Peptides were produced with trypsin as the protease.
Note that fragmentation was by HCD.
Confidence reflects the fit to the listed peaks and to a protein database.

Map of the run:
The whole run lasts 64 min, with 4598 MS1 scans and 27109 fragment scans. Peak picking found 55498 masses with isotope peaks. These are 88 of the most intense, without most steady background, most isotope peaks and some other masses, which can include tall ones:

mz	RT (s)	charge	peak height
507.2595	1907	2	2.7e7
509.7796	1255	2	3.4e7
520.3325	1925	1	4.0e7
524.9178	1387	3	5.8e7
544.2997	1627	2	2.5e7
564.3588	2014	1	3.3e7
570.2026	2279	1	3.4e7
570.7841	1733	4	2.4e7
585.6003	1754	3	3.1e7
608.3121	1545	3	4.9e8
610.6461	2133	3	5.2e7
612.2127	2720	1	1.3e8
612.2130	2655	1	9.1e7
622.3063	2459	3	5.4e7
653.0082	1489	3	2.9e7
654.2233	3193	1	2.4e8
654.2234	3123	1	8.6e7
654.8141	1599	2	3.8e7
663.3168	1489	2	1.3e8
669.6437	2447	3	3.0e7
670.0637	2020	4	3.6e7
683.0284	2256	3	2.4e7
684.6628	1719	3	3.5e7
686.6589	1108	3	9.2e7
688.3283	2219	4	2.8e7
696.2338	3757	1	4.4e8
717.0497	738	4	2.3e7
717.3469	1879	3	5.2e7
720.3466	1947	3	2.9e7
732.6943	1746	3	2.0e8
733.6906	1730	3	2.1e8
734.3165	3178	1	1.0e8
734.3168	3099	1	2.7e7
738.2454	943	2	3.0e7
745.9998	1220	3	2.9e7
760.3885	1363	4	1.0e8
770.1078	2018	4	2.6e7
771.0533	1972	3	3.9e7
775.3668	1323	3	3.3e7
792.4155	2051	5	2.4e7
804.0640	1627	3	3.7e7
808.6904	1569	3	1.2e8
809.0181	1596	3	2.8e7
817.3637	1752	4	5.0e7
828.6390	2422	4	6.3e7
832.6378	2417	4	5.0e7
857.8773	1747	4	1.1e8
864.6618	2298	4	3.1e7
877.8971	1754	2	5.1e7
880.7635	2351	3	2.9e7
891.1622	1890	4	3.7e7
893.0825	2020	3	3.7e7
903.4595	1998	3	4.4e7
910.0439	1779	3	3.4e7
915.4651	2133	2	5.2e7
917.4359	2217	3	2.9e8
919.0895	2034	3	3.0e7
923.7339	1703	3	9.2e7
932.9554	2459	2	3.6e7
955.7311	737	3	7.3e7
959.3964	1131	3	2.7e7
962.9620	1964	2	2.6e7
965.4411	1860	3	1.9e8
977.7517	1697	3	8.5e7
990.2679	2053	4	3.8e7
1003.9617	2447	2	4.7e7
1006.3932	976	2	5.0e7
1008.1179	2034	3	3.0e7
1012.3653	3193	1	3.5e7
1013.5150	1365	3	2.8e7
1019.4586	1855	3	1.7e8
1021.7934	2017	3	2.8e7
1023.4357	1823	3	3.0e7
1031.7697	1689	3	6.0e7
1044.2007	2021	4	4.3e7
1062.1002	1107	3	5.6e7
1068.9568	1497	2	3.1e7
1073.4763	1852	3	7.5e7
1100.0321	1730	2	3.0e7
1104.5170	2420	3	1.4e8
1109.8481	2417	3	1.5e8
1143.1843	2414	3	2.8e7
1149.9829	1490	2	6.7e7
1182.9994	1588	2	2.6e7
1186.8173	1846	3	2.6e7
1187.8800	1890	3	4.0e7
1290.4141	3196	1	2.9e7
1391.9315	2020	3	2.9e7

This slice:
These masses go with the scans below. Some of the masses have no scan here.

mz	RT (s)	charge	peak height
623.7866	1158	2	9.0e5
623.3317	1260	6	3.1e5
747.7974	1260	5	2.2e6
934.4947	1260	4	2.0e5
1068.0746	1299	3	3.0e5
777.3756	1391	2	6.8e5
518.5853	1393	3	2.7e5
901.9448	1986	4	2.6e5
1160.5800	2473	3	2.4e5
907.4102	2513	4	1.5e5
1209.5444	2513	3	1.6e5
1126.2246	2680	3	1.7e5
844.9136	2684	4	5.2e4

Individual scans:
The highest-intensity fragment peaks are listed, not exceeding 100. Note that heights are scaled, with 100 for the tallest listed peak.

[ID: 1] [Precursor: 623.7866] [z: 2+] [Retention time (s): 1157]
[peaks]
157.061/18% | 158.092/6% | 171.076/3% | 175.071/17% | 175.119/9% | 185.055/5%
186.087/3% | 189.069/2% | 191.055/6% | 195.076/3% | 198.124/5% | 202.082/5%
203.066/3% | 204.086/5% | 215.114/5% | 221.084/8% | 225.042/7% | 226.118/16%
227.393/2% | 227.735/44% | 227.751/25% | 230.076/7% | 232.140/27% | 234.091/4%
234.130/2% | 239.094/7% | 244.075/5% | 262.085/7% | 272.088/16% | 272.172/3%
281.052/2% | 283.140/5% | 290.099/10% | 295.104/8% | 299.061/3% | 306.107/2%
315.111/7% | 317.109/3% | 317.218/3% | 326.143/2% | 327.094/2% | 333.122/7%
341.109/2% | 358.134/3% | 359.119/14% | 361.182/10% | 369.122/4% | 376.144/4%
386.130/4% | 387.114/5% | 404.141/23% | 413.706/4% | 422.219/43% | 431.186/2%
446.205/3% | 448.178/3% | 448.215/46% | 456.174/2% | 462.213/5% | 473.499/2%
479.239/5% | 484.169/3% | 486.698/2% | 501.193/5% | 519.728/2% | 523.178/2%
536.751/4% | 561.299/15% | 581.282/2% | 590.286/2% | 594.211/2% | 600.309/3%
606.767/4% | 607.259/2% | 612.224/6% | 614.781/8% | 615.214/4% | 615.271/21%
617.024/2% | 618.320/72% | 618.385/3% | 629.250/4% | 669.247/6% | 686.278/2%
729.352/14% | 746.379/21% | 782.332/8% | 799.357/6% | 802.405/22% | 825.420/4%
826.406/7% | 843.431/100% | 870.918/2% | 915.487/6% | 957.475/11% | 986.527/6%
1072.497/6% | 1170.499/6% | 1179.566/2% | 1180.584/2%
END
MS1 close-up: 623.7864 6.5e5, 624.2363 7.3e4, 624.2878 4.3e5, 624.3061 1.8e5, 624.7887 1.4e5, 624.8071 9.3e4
First choice: SSDNPQGLSEGR
Confidence in the match: almost certain
Interpreted peaks: y(1) at 175.119, y(2) at 232.140, y(3) at 361.182, y(4) at 448.215, y(5) at 561.299, y(6) at 618.320, y(7) at 746.379, y(8) at 843.431, y(8) 2+ at 422.219, y(9) at 957.475, y(9) 2+ at 479.239, y(10) at 1072.497, y(10) 2+ at 536.751, b(2) at 175.071, b(3) at 290.099, b(4) at 404.141, b(5) at 501.193, b(6) at 629.250, b(7) at 686.278, b(8) at 799.357, y(1)-NH3 at 158.092, y(2)-NH3 at 215.114, y(4)-NH3 at 431.186, y(6)-H2O at 600.309, y(7)-NH3 at 729.352, y(8)-H2O at 825.420, y(8)-NH3 at 826.406, y(8)-NH3 2+ at 413.706, b(2)-H2O at 157.061, b(3)-H2O at 272.088, b(4)-H2O at 386.130, b(4)-NH3 at 387.114, b(5)-NH3 at 484.169, b(6)-NH3 at 612.224, b(7)-NH3 at 669.247, b(8)-NH3 at 782.332, a(4) at 376.144, p-H2O 2+ at 614.781, p-NH3 2+ at 615.271, SD-H2O internal at 185.055, QG internal at 186.087, PQ-CO internal at 198.124, DN-CO internal at 202.082, SD internal at 203.066, PQ internal at 226.118, DN internal at 230.076, PQG internal at 283.140, SDN internal at 317.109

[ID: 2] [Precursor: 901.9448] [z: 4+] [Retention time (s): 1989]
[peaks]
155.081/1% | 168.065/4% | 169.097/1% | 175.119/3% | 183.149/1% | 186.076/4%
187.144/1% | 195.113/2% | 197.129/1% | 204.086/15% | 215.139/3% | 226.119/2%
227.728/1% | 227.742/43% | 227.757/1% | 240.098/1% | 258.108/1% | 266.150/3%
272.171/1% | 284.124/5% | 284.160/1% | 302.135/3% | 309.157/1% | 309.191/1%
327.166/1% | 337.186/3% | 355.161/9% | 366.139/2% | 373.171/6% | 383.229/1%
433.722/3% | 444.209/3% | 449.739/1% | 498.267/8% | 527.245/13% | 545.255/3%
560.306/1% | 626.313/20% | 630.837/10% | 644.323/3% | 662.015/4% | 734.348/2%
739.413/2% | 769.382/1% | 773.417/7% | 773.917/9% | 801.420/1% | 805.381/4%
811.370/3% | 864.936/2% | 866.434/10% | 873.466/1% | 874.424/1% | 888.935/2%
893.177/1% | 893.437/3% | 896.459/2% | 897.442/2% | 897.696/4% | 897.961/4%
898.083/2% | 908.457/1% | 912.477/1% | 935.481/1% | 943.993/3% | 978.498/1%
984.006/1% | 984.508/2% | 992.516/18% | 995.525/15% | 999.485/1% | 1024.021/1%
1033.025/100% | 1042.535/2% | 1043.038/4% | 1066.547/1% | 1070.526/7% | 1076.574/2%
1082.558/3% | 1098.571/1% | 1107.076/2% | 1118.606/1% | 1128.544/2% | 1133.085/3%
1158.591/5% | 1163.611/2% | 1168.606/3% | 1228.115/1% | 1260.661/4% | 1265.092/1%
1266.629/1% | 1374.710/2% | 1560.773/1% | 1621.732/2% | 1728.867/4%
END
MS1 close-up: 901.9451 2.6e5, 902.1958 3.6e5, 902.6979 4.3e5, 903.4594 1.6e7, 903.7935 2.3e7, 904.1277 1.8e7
First choice: ITSVSTGNLC(+57.02)TEEQTPPPRPEAYPIPTQTYTR
Confidence in the match: highly likely
Interpreted peaks: y(1) at 175.119, y(6) at 769.382, y(7) at 866.434, y(7) 2+ at 433.722, y(9) at 1076.574, y(16) 2+ at 943.993, y(17) 2+ at 992.516, y(17) 3+ at 662.015, y(18) 2+ at 1043.038, y(19) 2+ at 1107.076, b(2) at 215.139, b(9) at 873.466, b(15) at 1621.732, b(23) 2+ at 1265.092, y(16)-NH3 2+ at 935.481, y(17)-NH3 2+ at 984.006, y(19)-NH3 2+ at 1098.571, b(2)-H2O at 197.129, b(3)-H2O at 284.160, b(4)-H2O at 383.229, a(2) at 187.144, p-H2O 4+ at 897.442, p-NH3 4+ at 897.696, y(17)-NH3 2+ isotope at 984.508

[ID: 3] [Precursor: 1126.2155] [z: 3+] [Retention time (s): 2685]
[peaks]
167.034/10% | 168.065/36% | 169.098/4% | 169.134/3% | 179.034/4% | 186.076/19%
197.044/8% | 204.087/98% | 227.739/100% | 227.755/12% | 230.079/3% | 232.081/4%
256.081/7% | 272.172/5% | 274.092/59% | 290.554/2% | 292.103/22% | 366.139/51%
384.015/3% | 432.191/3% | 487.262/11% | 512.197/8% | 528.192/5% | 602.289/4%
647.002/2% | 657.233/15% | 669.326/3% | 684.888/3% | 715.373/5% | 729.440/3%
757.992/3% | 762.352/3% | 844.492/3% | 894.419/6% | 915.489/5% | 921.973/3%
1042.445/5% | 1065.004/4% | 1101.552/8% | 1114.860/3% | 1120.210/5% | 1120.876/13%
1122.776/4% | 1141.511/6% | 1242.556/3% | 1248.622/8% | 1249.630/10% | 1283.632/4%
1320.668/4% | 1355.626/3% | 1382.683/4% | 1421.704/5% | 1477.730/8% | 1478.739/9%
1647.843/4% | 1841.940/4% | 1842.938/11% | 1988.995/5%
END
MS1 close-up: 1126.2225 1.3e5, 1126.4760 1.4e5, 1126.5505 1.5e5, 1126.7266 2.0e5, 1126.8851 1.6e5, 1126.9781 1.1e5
First choice: VSETSSHQDAVTIC(+57.02)TLGIGTAFGESILDNTPR
Confidence in the match: highly likely
Interpreted peaks: y(2) at 272.172, y(4) at 487.262, y(5) at 602.289, y(6) at 715.373, y(8) at 915.489, y(10) at 1101.552, y(11) at 1248.622, y(14) at 1477.730, y(16) at 1647.843, b(10) at 1042.445, b(11) at 1141.511, b(12) at 1242.556, b(21) 2+ at 1065.004, b(2)-H2O at 169.098, b(13)-H2O 2+ at 669.326, p-H2O 3+ at 1120.210, y(11) isotope at 1249.630, y(14) isotope at 1478.739

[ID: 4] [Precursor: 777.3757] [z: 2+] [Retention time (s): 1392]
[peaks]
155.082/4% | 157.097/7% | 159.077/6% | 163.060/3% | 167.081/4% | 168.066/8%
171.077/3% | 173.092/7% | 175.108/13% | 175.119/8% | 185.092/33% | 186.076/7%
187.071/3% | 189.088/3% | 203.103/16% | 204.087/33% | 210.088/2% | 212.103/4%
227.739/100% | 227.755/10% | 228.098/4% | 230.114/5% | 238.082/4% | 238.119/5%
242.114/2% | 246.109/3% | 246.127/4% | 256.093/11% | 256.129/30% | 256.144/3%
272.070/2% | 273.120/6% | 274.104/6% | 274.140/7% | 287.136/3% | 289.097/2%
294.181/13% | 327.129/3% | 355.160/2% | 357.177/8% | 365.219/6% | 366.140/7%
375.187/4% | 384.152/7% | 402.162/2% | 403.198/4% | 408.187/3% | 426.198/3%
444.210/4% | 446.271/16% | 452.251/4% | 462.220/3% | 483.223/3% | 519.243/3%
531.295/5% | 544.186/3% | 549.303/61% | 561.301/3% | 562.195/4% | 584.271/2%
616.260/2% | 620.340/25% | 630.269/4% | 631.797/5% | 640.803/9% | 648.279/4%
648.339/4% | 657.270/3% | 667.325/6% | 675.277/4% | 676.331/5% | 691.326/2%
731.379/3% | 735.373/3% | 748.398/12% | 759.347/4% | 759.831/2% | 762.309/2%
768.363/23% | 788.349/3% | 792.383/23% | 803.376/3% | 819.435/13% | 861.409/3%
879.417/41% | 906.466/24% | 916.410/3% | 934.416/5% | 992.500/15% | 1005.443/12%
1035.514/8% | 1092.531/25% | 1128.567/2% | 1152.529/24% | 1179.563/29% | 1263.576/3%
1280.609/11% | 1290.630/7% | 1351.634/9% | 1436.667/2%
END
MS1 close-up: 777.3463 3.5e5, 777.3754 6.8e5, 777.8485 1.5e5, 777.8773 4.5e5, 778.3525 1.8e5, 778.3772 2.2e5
First choice: TTATSGESAQAPSAFK
Confidence in the match: almost certain
Interpreted peaks: y(2) at 294.181, y(3) at 365.219, y(4) at 452.251, y(5) at 549.303, y(6) at 620.340, y(7) at 748.398, y(8) at 819.435, y(9) at 906.466, y(10) at 1035.514, y(11) at 1092.531, y(12) at 1179.563, y(13) at 1280.609, y(13) 2+ at 640.803, y(14) 2+ at 676.331, b(2) at 203.103, b(3) at 274.140, b(4) at 375.187, b(5) at 462.220, b(6) at 519.243, b(7) at 648.279, b(10) at 934.416, b(11) at 1005.443, y(5)-H2O at 531.295, y(7)-NH3 at 731.379, y(13)-NH3 at 1263.576, y(13)-H2O 2+ at 631.797, y(14)-H2O 2+ at 667.325, b(2)-H2O at 185.092, b(3)-H2O at 256.129, b(4)-H2O at 357.177, b(5)-H2O at 444.210, b(7)-H2O at 630.269, b(9)-H2O at 788.349, b(10)-H2O at 916.410, a(2) at 175.108, p-H2O 2+ at 768.363, TA-H2O internal at 155.082, SA internal at 159.077, TS-H2O internal at 171.077, TA internal at 173.092, GE internal at 187.071, TS internal at 189.088, TSG-H2O internal at 228.098, TSG internal at 246.109, SGE-H2O internal at 256.093, SGE internal at 274.104, SAQ internal at 287.136, PSAF internal at 403.198

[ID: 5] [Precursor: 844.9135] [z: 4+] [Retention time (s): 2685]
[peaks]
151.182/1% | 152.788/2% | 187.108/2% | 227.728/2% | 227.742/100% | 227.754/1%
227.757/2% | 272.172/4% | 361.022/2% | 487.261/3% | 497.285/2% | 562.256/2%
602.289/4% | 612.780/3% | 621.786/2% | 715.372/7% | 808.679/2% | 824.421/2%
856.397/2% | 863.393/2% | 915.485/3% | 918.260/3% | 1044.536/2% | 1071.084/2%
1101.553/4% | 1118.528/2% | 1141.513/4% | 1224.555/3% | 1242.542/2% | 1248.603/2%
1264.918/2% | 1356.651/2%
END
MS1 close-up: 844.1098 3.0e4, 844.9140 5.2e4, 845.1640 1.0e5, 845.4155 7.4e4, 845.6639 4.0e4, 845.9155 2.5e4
The same neutral mass as scan 3, in a different charge state and at about the same time. Shared peaks include scan 3's b(11), b(12), y(2), y(4), y(5), y(6), y(8) and y(10).
First choice: VSETSSHQDAVTIC(+57.02)TLGIGTAFGESILDNTPR
Confidence in the match: highly likely
Interpreted peaks: y(2) at 272.172, y(4) at 487.261, y(5) at 602.289, y(6) at 715.372, y(8) at 915.485, y(9) at 1044.536, y(10) at 1101.553, y(16) 2+ at 824.421, b(2) at 187.108, b(11) at 1141.513, b(12) at 1242.542, b(12) 2+ at 621.786, b(11)-H2O 2+ at 562.256, b(12)-H2O at 1224.555, b(12)-H2O 2+ at 612.780, b(16)-H2O 2+ at 856.397

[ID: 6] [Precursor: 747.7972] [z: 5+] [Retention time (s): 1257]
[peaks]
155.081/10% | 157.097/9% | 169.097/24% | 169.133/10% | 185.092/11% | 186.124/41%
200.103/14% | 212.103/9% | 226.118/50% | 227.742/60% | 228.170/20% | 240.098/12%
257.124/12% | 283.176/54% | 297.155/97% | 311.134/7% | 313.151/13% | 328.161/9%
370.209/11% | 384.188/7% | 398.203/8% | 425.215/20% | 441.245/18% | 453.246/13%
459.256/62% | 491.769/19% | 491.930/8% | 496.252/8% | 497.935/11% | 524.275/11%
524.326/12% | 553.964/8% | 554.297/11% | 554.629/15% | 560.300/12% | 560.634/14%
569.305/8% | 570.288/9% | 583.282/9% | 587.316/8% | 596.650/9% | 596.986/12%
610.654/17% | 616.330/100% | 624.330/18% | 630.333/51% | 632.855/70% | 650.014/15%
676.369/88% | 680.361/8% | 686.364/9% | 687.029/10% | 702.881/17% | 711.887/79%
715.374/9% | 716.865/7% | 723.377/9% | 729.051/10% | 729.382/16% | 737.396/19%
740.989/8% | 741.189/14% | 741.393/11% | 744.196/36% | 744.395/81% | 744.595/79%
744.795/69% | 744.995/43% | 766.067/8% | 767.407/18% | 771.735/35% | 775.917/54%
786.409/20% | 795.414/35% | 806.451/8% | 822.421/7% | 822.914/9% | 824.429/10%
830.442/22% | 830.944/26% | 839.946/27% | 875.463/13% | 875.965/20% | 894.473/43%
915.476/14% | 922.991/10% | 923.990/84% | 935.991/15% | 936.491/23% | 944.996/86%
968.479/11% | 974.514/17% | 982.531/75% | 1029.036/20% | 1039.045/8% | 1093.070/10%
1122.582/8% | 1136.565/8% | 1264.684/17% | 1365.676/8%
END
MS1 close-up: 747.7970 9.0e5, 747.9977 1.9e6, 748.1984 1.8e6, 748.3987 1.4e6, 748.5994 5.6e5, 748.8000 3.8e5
First choice: VKPQAPGTGKPSQQSPAQTPAQQASPGKPVAQQPGSAK
Confidence in the match: highly likely
Interpreted peaks: y(5) at 459.256, y(6) at 587.316, y(7) at 715.374, y(8) at 786.409, y(10) at 982.531, y(10) 2+ at 491.769, y(13) 2+ at 632.855, y(14) 2+ at 676.369, y(15) 2+ at 711.887, y(16) 2+ at 775.917, y(17) 2+ at 839.946, y(17) 3+ at 560.300, y(18) 2+ at 875.463, y(19) 2+ at 923.990, y(19) 3+ at 616.330, y(20) 2+ at 974.514, y(20) 3+ at 650.014, y(23) 2+ at 1122.582, b(2) at 228.170, b(14) 2+ at 702.881, b(15) 3+ at 497.935, b(17) 2+ at 830.442, b(17) 3+ at 553.964, b(18) 2+ at 894.473, b(18) 3+ at 596.650, b(19) 2+ at 944.996, b(19) 3+ at 630.333, b(21) 2+ at 1029.036, b(21) 3+ at 686.364, b(22) 2+ at 1093.070, b(22) 3+ at 729.051, b(23) 3+ at 771.735, b(24) 3+ at 795.414, b(25) 3+ at 824.429, y(5)-H2O at 441.245, y(6)-H2O at 569.305, y(6)-NH3 at 570.288, y(16)-NH3 2+ at 767.407, y(17)-H2O 2+ at 830.944, y(19)-NH3 2+ at 915.476, b(15)-H2O 2+ at 737.396, b(19)-H2O 2+ at 935.991, b(19)-NH3 2+ at 936.491, p-H2O 5+ at 744.196, p-NH3 5+ at 744.395, PG internal at 155.081, PS-CO internal at 157.097, AP internal at 169.097, PS internal at 185.092, GK internal at 186.124, QA internal at 200.103, PQ internal at 226.118, QQ internal at 257.124, GKP internal at 283.176, PQA internal at 297.155, PSQ internal at 313.151, AQQ internal at 328.161, GKPS internal at 370.209, QSPA internal at 384.188, PAQT internal at 398.203, PAQQ internal at 425.215, PAQQA internal at 496.252, PAQQAS internal at 583.282, b(17) 3+ isotope at 554.297, b(17) 3+ 2nd isotope at 554.629, y(17) 3+ isotope at 560.634, b(18) 3+ isotope at 596.986, b(22) 3+ isotope at 729.382, p-NH3 5+ isotope at 744.595, p-NH3 5+ 2nd isotope at 744.795, p-NH3 5+ 3rd isotope at 744.995, y(18) 2+ isotope at 875.965

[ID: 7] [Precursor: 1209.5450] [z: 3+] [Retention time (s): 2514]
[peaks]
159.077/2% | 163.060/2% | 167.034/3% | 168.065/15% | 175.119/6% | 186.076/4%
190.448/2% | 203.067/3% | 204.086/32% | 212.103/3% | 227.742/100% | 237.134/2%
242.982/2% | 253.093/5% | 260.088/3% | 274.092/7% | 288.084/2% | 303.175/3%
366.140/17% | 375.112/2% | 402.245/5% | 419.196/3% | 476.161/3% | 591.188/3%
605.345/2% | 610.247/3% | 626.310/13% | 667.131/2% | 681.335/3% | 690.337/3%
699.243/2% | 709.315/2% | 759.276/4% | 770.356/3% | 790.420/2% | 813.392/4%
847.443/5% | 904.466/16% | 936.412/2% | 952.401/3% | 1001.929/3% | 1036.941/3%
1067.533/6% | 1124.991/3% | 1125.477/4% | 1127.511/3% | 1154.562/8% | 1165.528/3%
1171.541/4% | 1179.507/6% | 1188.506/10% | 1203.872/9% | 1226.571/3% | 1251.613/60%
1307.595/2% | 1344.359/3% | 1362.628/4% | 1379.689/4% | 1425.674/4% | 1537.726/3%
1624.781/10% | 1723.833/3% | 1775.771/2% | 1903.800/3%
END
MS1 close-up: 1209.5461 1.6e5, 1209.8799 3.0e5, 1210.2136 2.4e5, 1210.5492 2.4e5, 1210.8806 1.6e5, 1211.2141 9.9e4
First choice: SDGDTDSVSTMVVHDVEEVSGTQPSYGGGTMVVQR
Confidence in the match: almost certain
Interpreted peaks: y(1) at 175.119, y(2) at 303.175, y(3) at 402.245, y(7) at 790.420, y(8) at 847.443, y(9) at 904.466, y(10) at 1067.533, y(11) at 1154.562, y(12) at 1251.613, y(12) 2+ at 626.310, y(13) at 1379.689, y(13) 2+ at 690.337, y(15) at 1537.726, y(16) at 1624.781, y(17) at 1723.833, y(27) 2+ at 1425.674, b(2) at 203.067, b(3) at 260.088, b(4) at 375.112, b(5) at 476.161, b(6) at 591.188, b(18) at 1903.800, b(18) 2+ at 952.401, b(19) 2+ at 1001.929, b(23) 2+ at 1188.506, y(13)-NH3 at 1362.628, y(13)-H2O 2+ at 681.335, b(8)-H2O at 759.276, b(23)-H2O 2+ at 1179.507, p-NH3 3+ at 1203.872, GT internal at 159.077, VH internal at 237.134, HD internal at 253.093, DGD internal at 288.084, VSTM internal at 419.196

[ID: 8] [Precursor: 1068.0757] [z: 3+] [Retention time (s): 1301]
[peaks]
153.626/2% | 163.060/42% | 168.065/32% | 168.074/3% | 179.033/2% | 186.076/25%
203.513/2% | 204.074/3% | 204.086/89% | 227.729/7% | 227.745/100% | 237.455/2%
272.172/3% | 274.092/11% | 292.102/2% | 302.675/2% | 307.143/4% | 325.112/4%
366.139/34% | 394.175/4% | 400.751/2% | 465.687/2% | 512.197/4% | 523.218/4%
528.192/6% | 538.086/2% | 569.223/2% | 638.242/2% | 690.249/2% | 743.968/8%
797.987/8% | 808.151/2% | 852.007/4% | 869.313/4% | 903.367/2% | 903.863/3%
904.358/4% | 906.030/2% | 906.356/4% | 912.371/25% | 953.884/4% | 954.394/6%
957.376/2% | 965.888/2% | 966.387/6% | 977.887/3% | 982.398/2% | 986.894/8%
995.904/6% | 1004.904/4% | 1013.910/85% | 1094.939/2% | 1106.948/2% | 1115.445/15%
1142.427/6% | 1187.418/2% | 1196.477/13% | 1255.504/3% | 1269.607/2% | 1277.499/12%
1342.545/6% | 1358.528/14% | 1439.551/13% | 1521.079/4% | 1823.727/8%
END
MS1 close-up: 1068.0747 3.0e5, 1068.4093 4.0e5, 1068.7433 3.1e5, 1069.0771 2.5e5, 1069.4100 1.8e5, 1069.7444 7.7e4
First choice: NETHSIC(+57.02)LAC(+57.02)DESC(+57.02)K with an N-glycan of about 1378 Da, composition not settled
Confidence in the match: highly likely
Interpreted peaks: y(2) at 307.143, y(3) at 394.175, y(4) at 523.218, y(5) at 638.242, y(7) at 869.313, y(8) at 982.398, y(9) at 1142.427, y(10) at 1255.504, y(11) at 1342.545, ox HexNAc-2H2O at 168.065, ox HexNAc-H2O at 186.076, ox HexNAc at 204.086, ox HexHexNAc at 366.139, ox Hex2HexNAc at 528.192, Y2 3+ at 743.968, Y3 3+ at 797.987, Y4 3+ at 852.007, Y5 3+ at 906.030, Y0 2+ at 912.371, Y1 2+ at 1013.910, Y2 2+ at 1115.445, Y3 2+ at 1196.477, Y4 2+ at 1277.499, Y5 2+ at 1358.528, Y0 at 1823.727, Y5 3+ isotope at 906.356

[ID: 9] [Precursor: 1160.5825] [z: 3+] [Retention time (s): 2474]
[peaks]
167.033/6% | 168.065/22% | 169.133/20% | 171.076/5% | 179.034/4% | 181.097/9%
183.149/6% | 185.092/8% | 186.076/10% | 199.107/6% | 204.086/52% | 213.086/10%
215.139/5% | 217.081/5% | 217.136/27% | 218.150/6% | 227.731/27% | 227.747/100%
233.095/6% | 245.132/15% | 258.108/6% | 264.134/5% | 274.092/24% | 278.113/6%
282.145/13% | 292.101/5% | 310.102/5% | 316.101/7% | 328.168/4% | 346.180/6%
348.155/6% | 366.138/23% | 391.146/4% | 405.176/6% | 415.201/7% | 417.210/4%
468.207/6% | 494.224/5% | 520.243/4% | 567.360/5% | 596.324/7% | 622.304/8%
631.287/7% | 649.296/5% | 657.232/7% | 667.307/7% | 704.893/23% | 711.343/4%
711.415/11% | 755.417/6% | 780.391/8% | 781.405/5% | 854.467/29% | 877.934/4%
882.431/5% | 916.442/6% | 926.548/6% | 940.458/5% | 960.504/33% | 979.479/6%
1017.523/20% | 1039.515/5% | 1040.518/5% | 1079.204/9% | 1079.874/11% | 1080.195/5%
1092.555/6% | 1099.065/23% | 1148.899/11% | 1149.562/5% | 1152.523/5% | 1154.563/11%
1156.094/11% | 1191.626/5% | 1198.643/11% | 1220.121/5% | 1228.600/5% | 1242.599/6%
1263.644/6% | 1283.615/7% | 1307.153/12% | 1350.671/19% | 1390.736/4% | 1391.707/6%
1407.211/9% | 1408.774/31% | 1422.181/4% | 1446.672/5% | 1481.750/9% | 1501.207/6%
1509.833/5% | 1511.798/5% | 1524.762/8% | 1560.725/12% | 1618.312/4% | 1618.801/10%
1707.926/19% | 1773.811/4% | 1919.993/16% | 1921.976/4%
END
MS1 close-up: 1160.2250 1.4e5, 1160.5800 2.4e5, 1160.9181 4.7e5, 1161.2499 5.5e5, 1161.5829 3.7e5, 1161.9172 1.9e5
First choice: IMTSSFLSSSEIYNPDPTTPLGSETLGSHLVAK
Confidence in the match: almost certain
Interpreted peaks: y(2) at 218.150, y(5) at 567.360, y(7) at 711.415, y(12) at 1198.643, y(14) at 1408.774, y(14) 2+ at 704.893, y(15) at 1509.833, y(15) 2+ at 755.417, y(17) at 1707.926, y(17) 2+ at 854.467, y(19) at 1919.993, y(19) 2+ at 960.504, y(20) 2+ at 1017.523, y(21) 2+ at 1099.065, y(23) 2+ at 1220.121, y(24) 2+ at 1263.644, y(25) 2+ at 1307.153, y(26) 2+ at 1350.671, y(27) 2+ at 1407.211, y(31) 2+ at 1618.312, y(31) 3+ at 1079.204, b(2) at 245.132, b(3) at 346.180, b(5) at 520.243, b(6) at 667.307, b(7) at 780.391, b(12) at 1283.615, b(13) at 1446.672, b(14) at 1560.725, b(3)-H2O at 328.168, b(4)-H2O at 415.201, b(6)-H2O at 649.296, b(11)-H2O at 1152.523, a(2) at 217.136, SSSE internal at 391.146, y(31) 2+ isotope at 1618.801

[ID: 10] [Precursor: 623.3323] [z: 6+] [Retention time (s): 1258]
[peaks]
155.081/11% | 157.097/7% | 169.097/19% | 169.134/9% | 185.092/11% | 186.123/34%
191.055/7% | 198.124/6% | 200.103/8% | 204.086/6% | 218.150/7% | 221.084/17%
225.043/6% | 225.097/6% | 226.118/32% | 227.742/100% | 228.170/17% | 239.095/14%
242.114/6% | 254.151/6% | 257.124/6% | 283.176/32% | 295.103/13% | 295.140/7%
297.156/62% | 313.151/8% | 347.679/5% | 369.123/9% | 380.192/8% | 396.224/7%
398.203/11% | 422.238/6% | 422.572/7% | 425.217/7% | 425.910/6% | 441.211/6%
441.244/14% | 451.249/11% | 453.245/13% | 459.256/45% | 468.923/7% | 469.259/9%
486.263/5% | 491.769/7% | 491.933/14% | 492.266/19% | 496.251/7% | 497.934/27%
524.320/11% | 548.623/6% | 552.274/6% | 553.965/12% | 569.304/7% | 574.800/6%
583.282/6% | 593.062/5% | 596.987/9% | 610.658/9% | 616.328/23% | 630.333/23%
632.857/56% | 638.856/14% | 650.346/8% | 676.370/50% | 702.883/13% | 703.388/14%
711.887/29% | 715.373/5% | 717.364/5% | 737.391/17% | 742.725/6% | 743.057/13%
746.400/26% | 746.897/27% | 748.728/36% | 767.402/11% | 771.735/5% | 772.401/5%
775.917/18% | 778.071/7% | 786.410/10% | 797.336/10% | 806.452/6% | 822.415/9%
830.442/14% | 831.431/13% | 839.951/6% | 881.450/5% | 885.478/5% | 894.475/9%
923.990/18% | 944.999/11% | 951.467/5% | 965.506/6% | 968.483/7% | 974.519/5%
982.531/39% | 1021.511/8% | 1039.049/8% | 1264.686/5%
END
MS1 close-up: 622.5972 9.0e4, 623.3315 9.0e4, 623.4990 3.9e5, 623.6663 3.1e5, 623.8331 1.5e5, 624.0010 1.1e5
Same neutral mass as scan 6, in a different charge state and at about the same time. Shared peaks include scan 6's y(13) 2+, y(14) 2+, y(15) 2+, y(16) 2+, y(17) 2+, y(19) 2+, y(19) 3+ and y(20) 2+.
First choice: VKPQAPGTGKPSQQSPAQTPAQQASPGKPVAQQPGSAK
Confidence in the match: almost certain
Interpreted peaks: y(2) at 218.150, y(5) at 459.256, y(7) at 715.373, y(8) at 786.410, y(9) at 885.478, y(10) at 982.531, y(10) 2+ at 491.769, y(13) 2+ at 632.857, y(13) 3+ at 422.238, y(14) 2+ at 676.370, y(14) 3+ at 451.249, y(15) 2+ at 711.887, y(16) 2+ at 775.917, y(17) 2+ at 839.951, y(19) 2+ at 923.990, y(19) 3+ at 616.328, y(20) 2+ at 974.519, y(23) 3+ at 748.728, b(2) at 228.170, b(5) at 524.320, b(13) 2+ at 638.856, b(14) 2+ at 702.883, b(14) 3+ at 468.923, b(15) 2+ at 746.400, b(15) 3+ at 497.934, b(17) 2+ at 830.442, b(17) 3+ at 553.965, b(18) 2+ at 894.475, b(19) 2+ at 944.999, b(19) 3+ at 630.333, b(23) 3+ at 771.735, y(5)-H2O at 441.244, y(6)-H2O at 569.304, y(10)-NH3 at 965.506, y(16)-NH3 2+ at 767.402, y(17)-NH3 2+ at 831.431, b(5)-NH3 2+ at 254.151, b(15)-H2O 2+ at 737.391, PG internal at 155.081, PS-CO internal at 157.097, AP internal at 169.097, PS internal at 185.092, GK internal at 186.123, PQ-CO internal at 198.124, QA internal at 200.103, PQ internal at 226.118, SPG internal at 242.114, QQ internal at 257.124, GKP internal at 283.176, PSQ-H2O internal at 295.140, PQA internal at 297.156, PSQ internal at 313.151, PVAQ internal at 396.224, PAQT internal at 398.203, PAQQ internal at 425.217, PSQQ internal at 441.211, PAQQA internal at 496.251, PQAPGT internal at 552.274, PAQQAS internal at 583.282, y(13) 3+ isotope at 422.572, b(14) 3+ isotope at 469.259, b(14) 2+ isotope at 703.388, b(15) 2+ isotope at 746.897

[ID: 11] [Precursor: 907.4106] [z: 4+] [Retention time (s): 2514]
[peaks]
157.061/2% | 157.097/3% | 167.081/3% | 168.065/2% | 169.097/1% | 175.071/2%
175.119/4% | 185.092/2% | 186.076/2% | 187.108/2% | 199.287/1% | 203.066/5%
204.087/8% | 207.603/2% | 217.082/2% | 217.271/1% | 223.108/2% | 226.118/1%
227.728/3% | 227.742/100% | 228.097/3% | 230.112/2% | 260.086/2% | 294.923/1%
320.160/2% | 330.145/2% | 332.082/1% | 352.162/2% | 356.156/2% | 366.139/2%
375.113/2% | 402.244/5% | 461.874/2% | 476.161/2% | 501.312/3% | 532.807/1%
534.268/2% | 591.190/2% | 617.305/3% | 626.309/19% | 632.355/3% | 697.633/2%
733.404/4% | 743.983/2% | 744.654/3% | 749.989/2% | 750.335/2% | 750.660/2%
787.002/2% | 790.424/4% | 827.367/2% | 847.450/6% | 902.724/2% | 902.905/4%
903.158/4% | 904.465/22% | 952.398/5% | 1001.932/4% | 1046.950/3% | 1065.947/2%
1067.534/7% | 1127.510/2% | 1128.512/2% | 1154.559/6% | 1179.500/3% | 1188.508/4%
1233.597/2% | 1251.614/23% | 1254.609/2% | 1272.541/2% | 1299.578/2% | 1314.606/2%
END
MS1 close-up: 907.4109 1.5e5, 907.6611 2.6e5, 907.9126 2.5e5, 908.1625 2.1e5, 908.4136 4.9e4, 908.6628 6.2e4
The same neutral mass as scan 7, at another charge and at about the same time. Shared peaks include scan 7's y(3), y(7), y(8), y(9), y(10), y(11), y(12) and y(12) 2+.
First choice: SDGDTDSVSTMVVHDVEEVSGTQPSYGGGTMVVQR
Confidence in the match: almost certain
Interpreted peaks: y(1) at 175.119, y(3) at 402.244, y(4) at 501.312, y(5) at 632.355, y(6) at 733.404, y(7) at 790.424, y(8) at 847.450, y(9) at 904.465, y(10) at 1067.534, y(10) 2+ at 534.268, y(11) at 1154.559, y(12) at 1251.614, y(12) 2+ at 626.309, b(2) at 203.066, b(3) at 260.086, b(4) at 375.113, b(5) at 476.161, b(6) at 591.190, b(18) 2+ at 952.398, b(19) 2+ at 1001.932, b(23) 2+ at 1188.508, y(12)-H2O at 1233.597, y(12)-H2O 2+ at 617.305, b(23)-H2O 2+ at 1179.500, a(2) at 175.071, p-H2O 4+ at 902.905, p-NH3 4+ at 903.158, PS-CO internal at 157.097, PS-H2O internal at 167.081, SV-H2O internal at 169.097, PS internal at 185.092, SV internal at 187.108, DT internal at 217.082, QP internal at 226.118, TQ internal at 230.112, VHD internal at 352.162

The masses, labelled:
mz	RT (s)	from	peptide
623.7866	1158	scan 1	SSDNPQGLSEGR
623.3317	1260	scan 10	VKPQAPGTGKPSQQSPAQTPAQQASPGKPVAQQPGSAK
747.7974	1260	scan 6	VKPQAPGTGKPSQQSPAQTPAQQASPGKPVAQQPGSAK
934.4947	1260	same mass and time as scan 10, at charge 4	VKPQAPGTGKPSQQSPAQTPAQQASPGKPVAQQPGSAK
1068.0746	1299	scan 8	NETHSIC(+57.02)LAC(+57.02)DESC(+57.02)K with an N-glycan of about 1378 Da, composition not settled
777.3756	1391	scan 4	TTATSGESAQAPSAFK
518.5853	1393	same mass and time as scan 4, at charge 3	TTATSGESAQAPSAFK
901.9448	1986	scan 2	ITSVSTGNLC(+57.02)TEEQTPPPRPEAYPIPTQTYTR
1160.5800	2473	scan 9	IMTSSFLSSSEIYNPDPTTPLGSETLGSHLVAK
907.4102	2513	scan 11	SDGDTDSVSTMVVHDVEEVSGTQPSYGGGTMVVQR
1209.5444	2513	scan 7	SDGDTDSVSTMVVHDVEEVSGTQPSYGGGTMVVQR
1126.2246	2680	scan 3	VSETSSHQDAVTIC(+57.02)TLGIGTAFGESILDNTPR
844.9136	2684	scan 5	VSETSSHQDAVTIC(+57.02)TLGIGTAFGESILDNTPR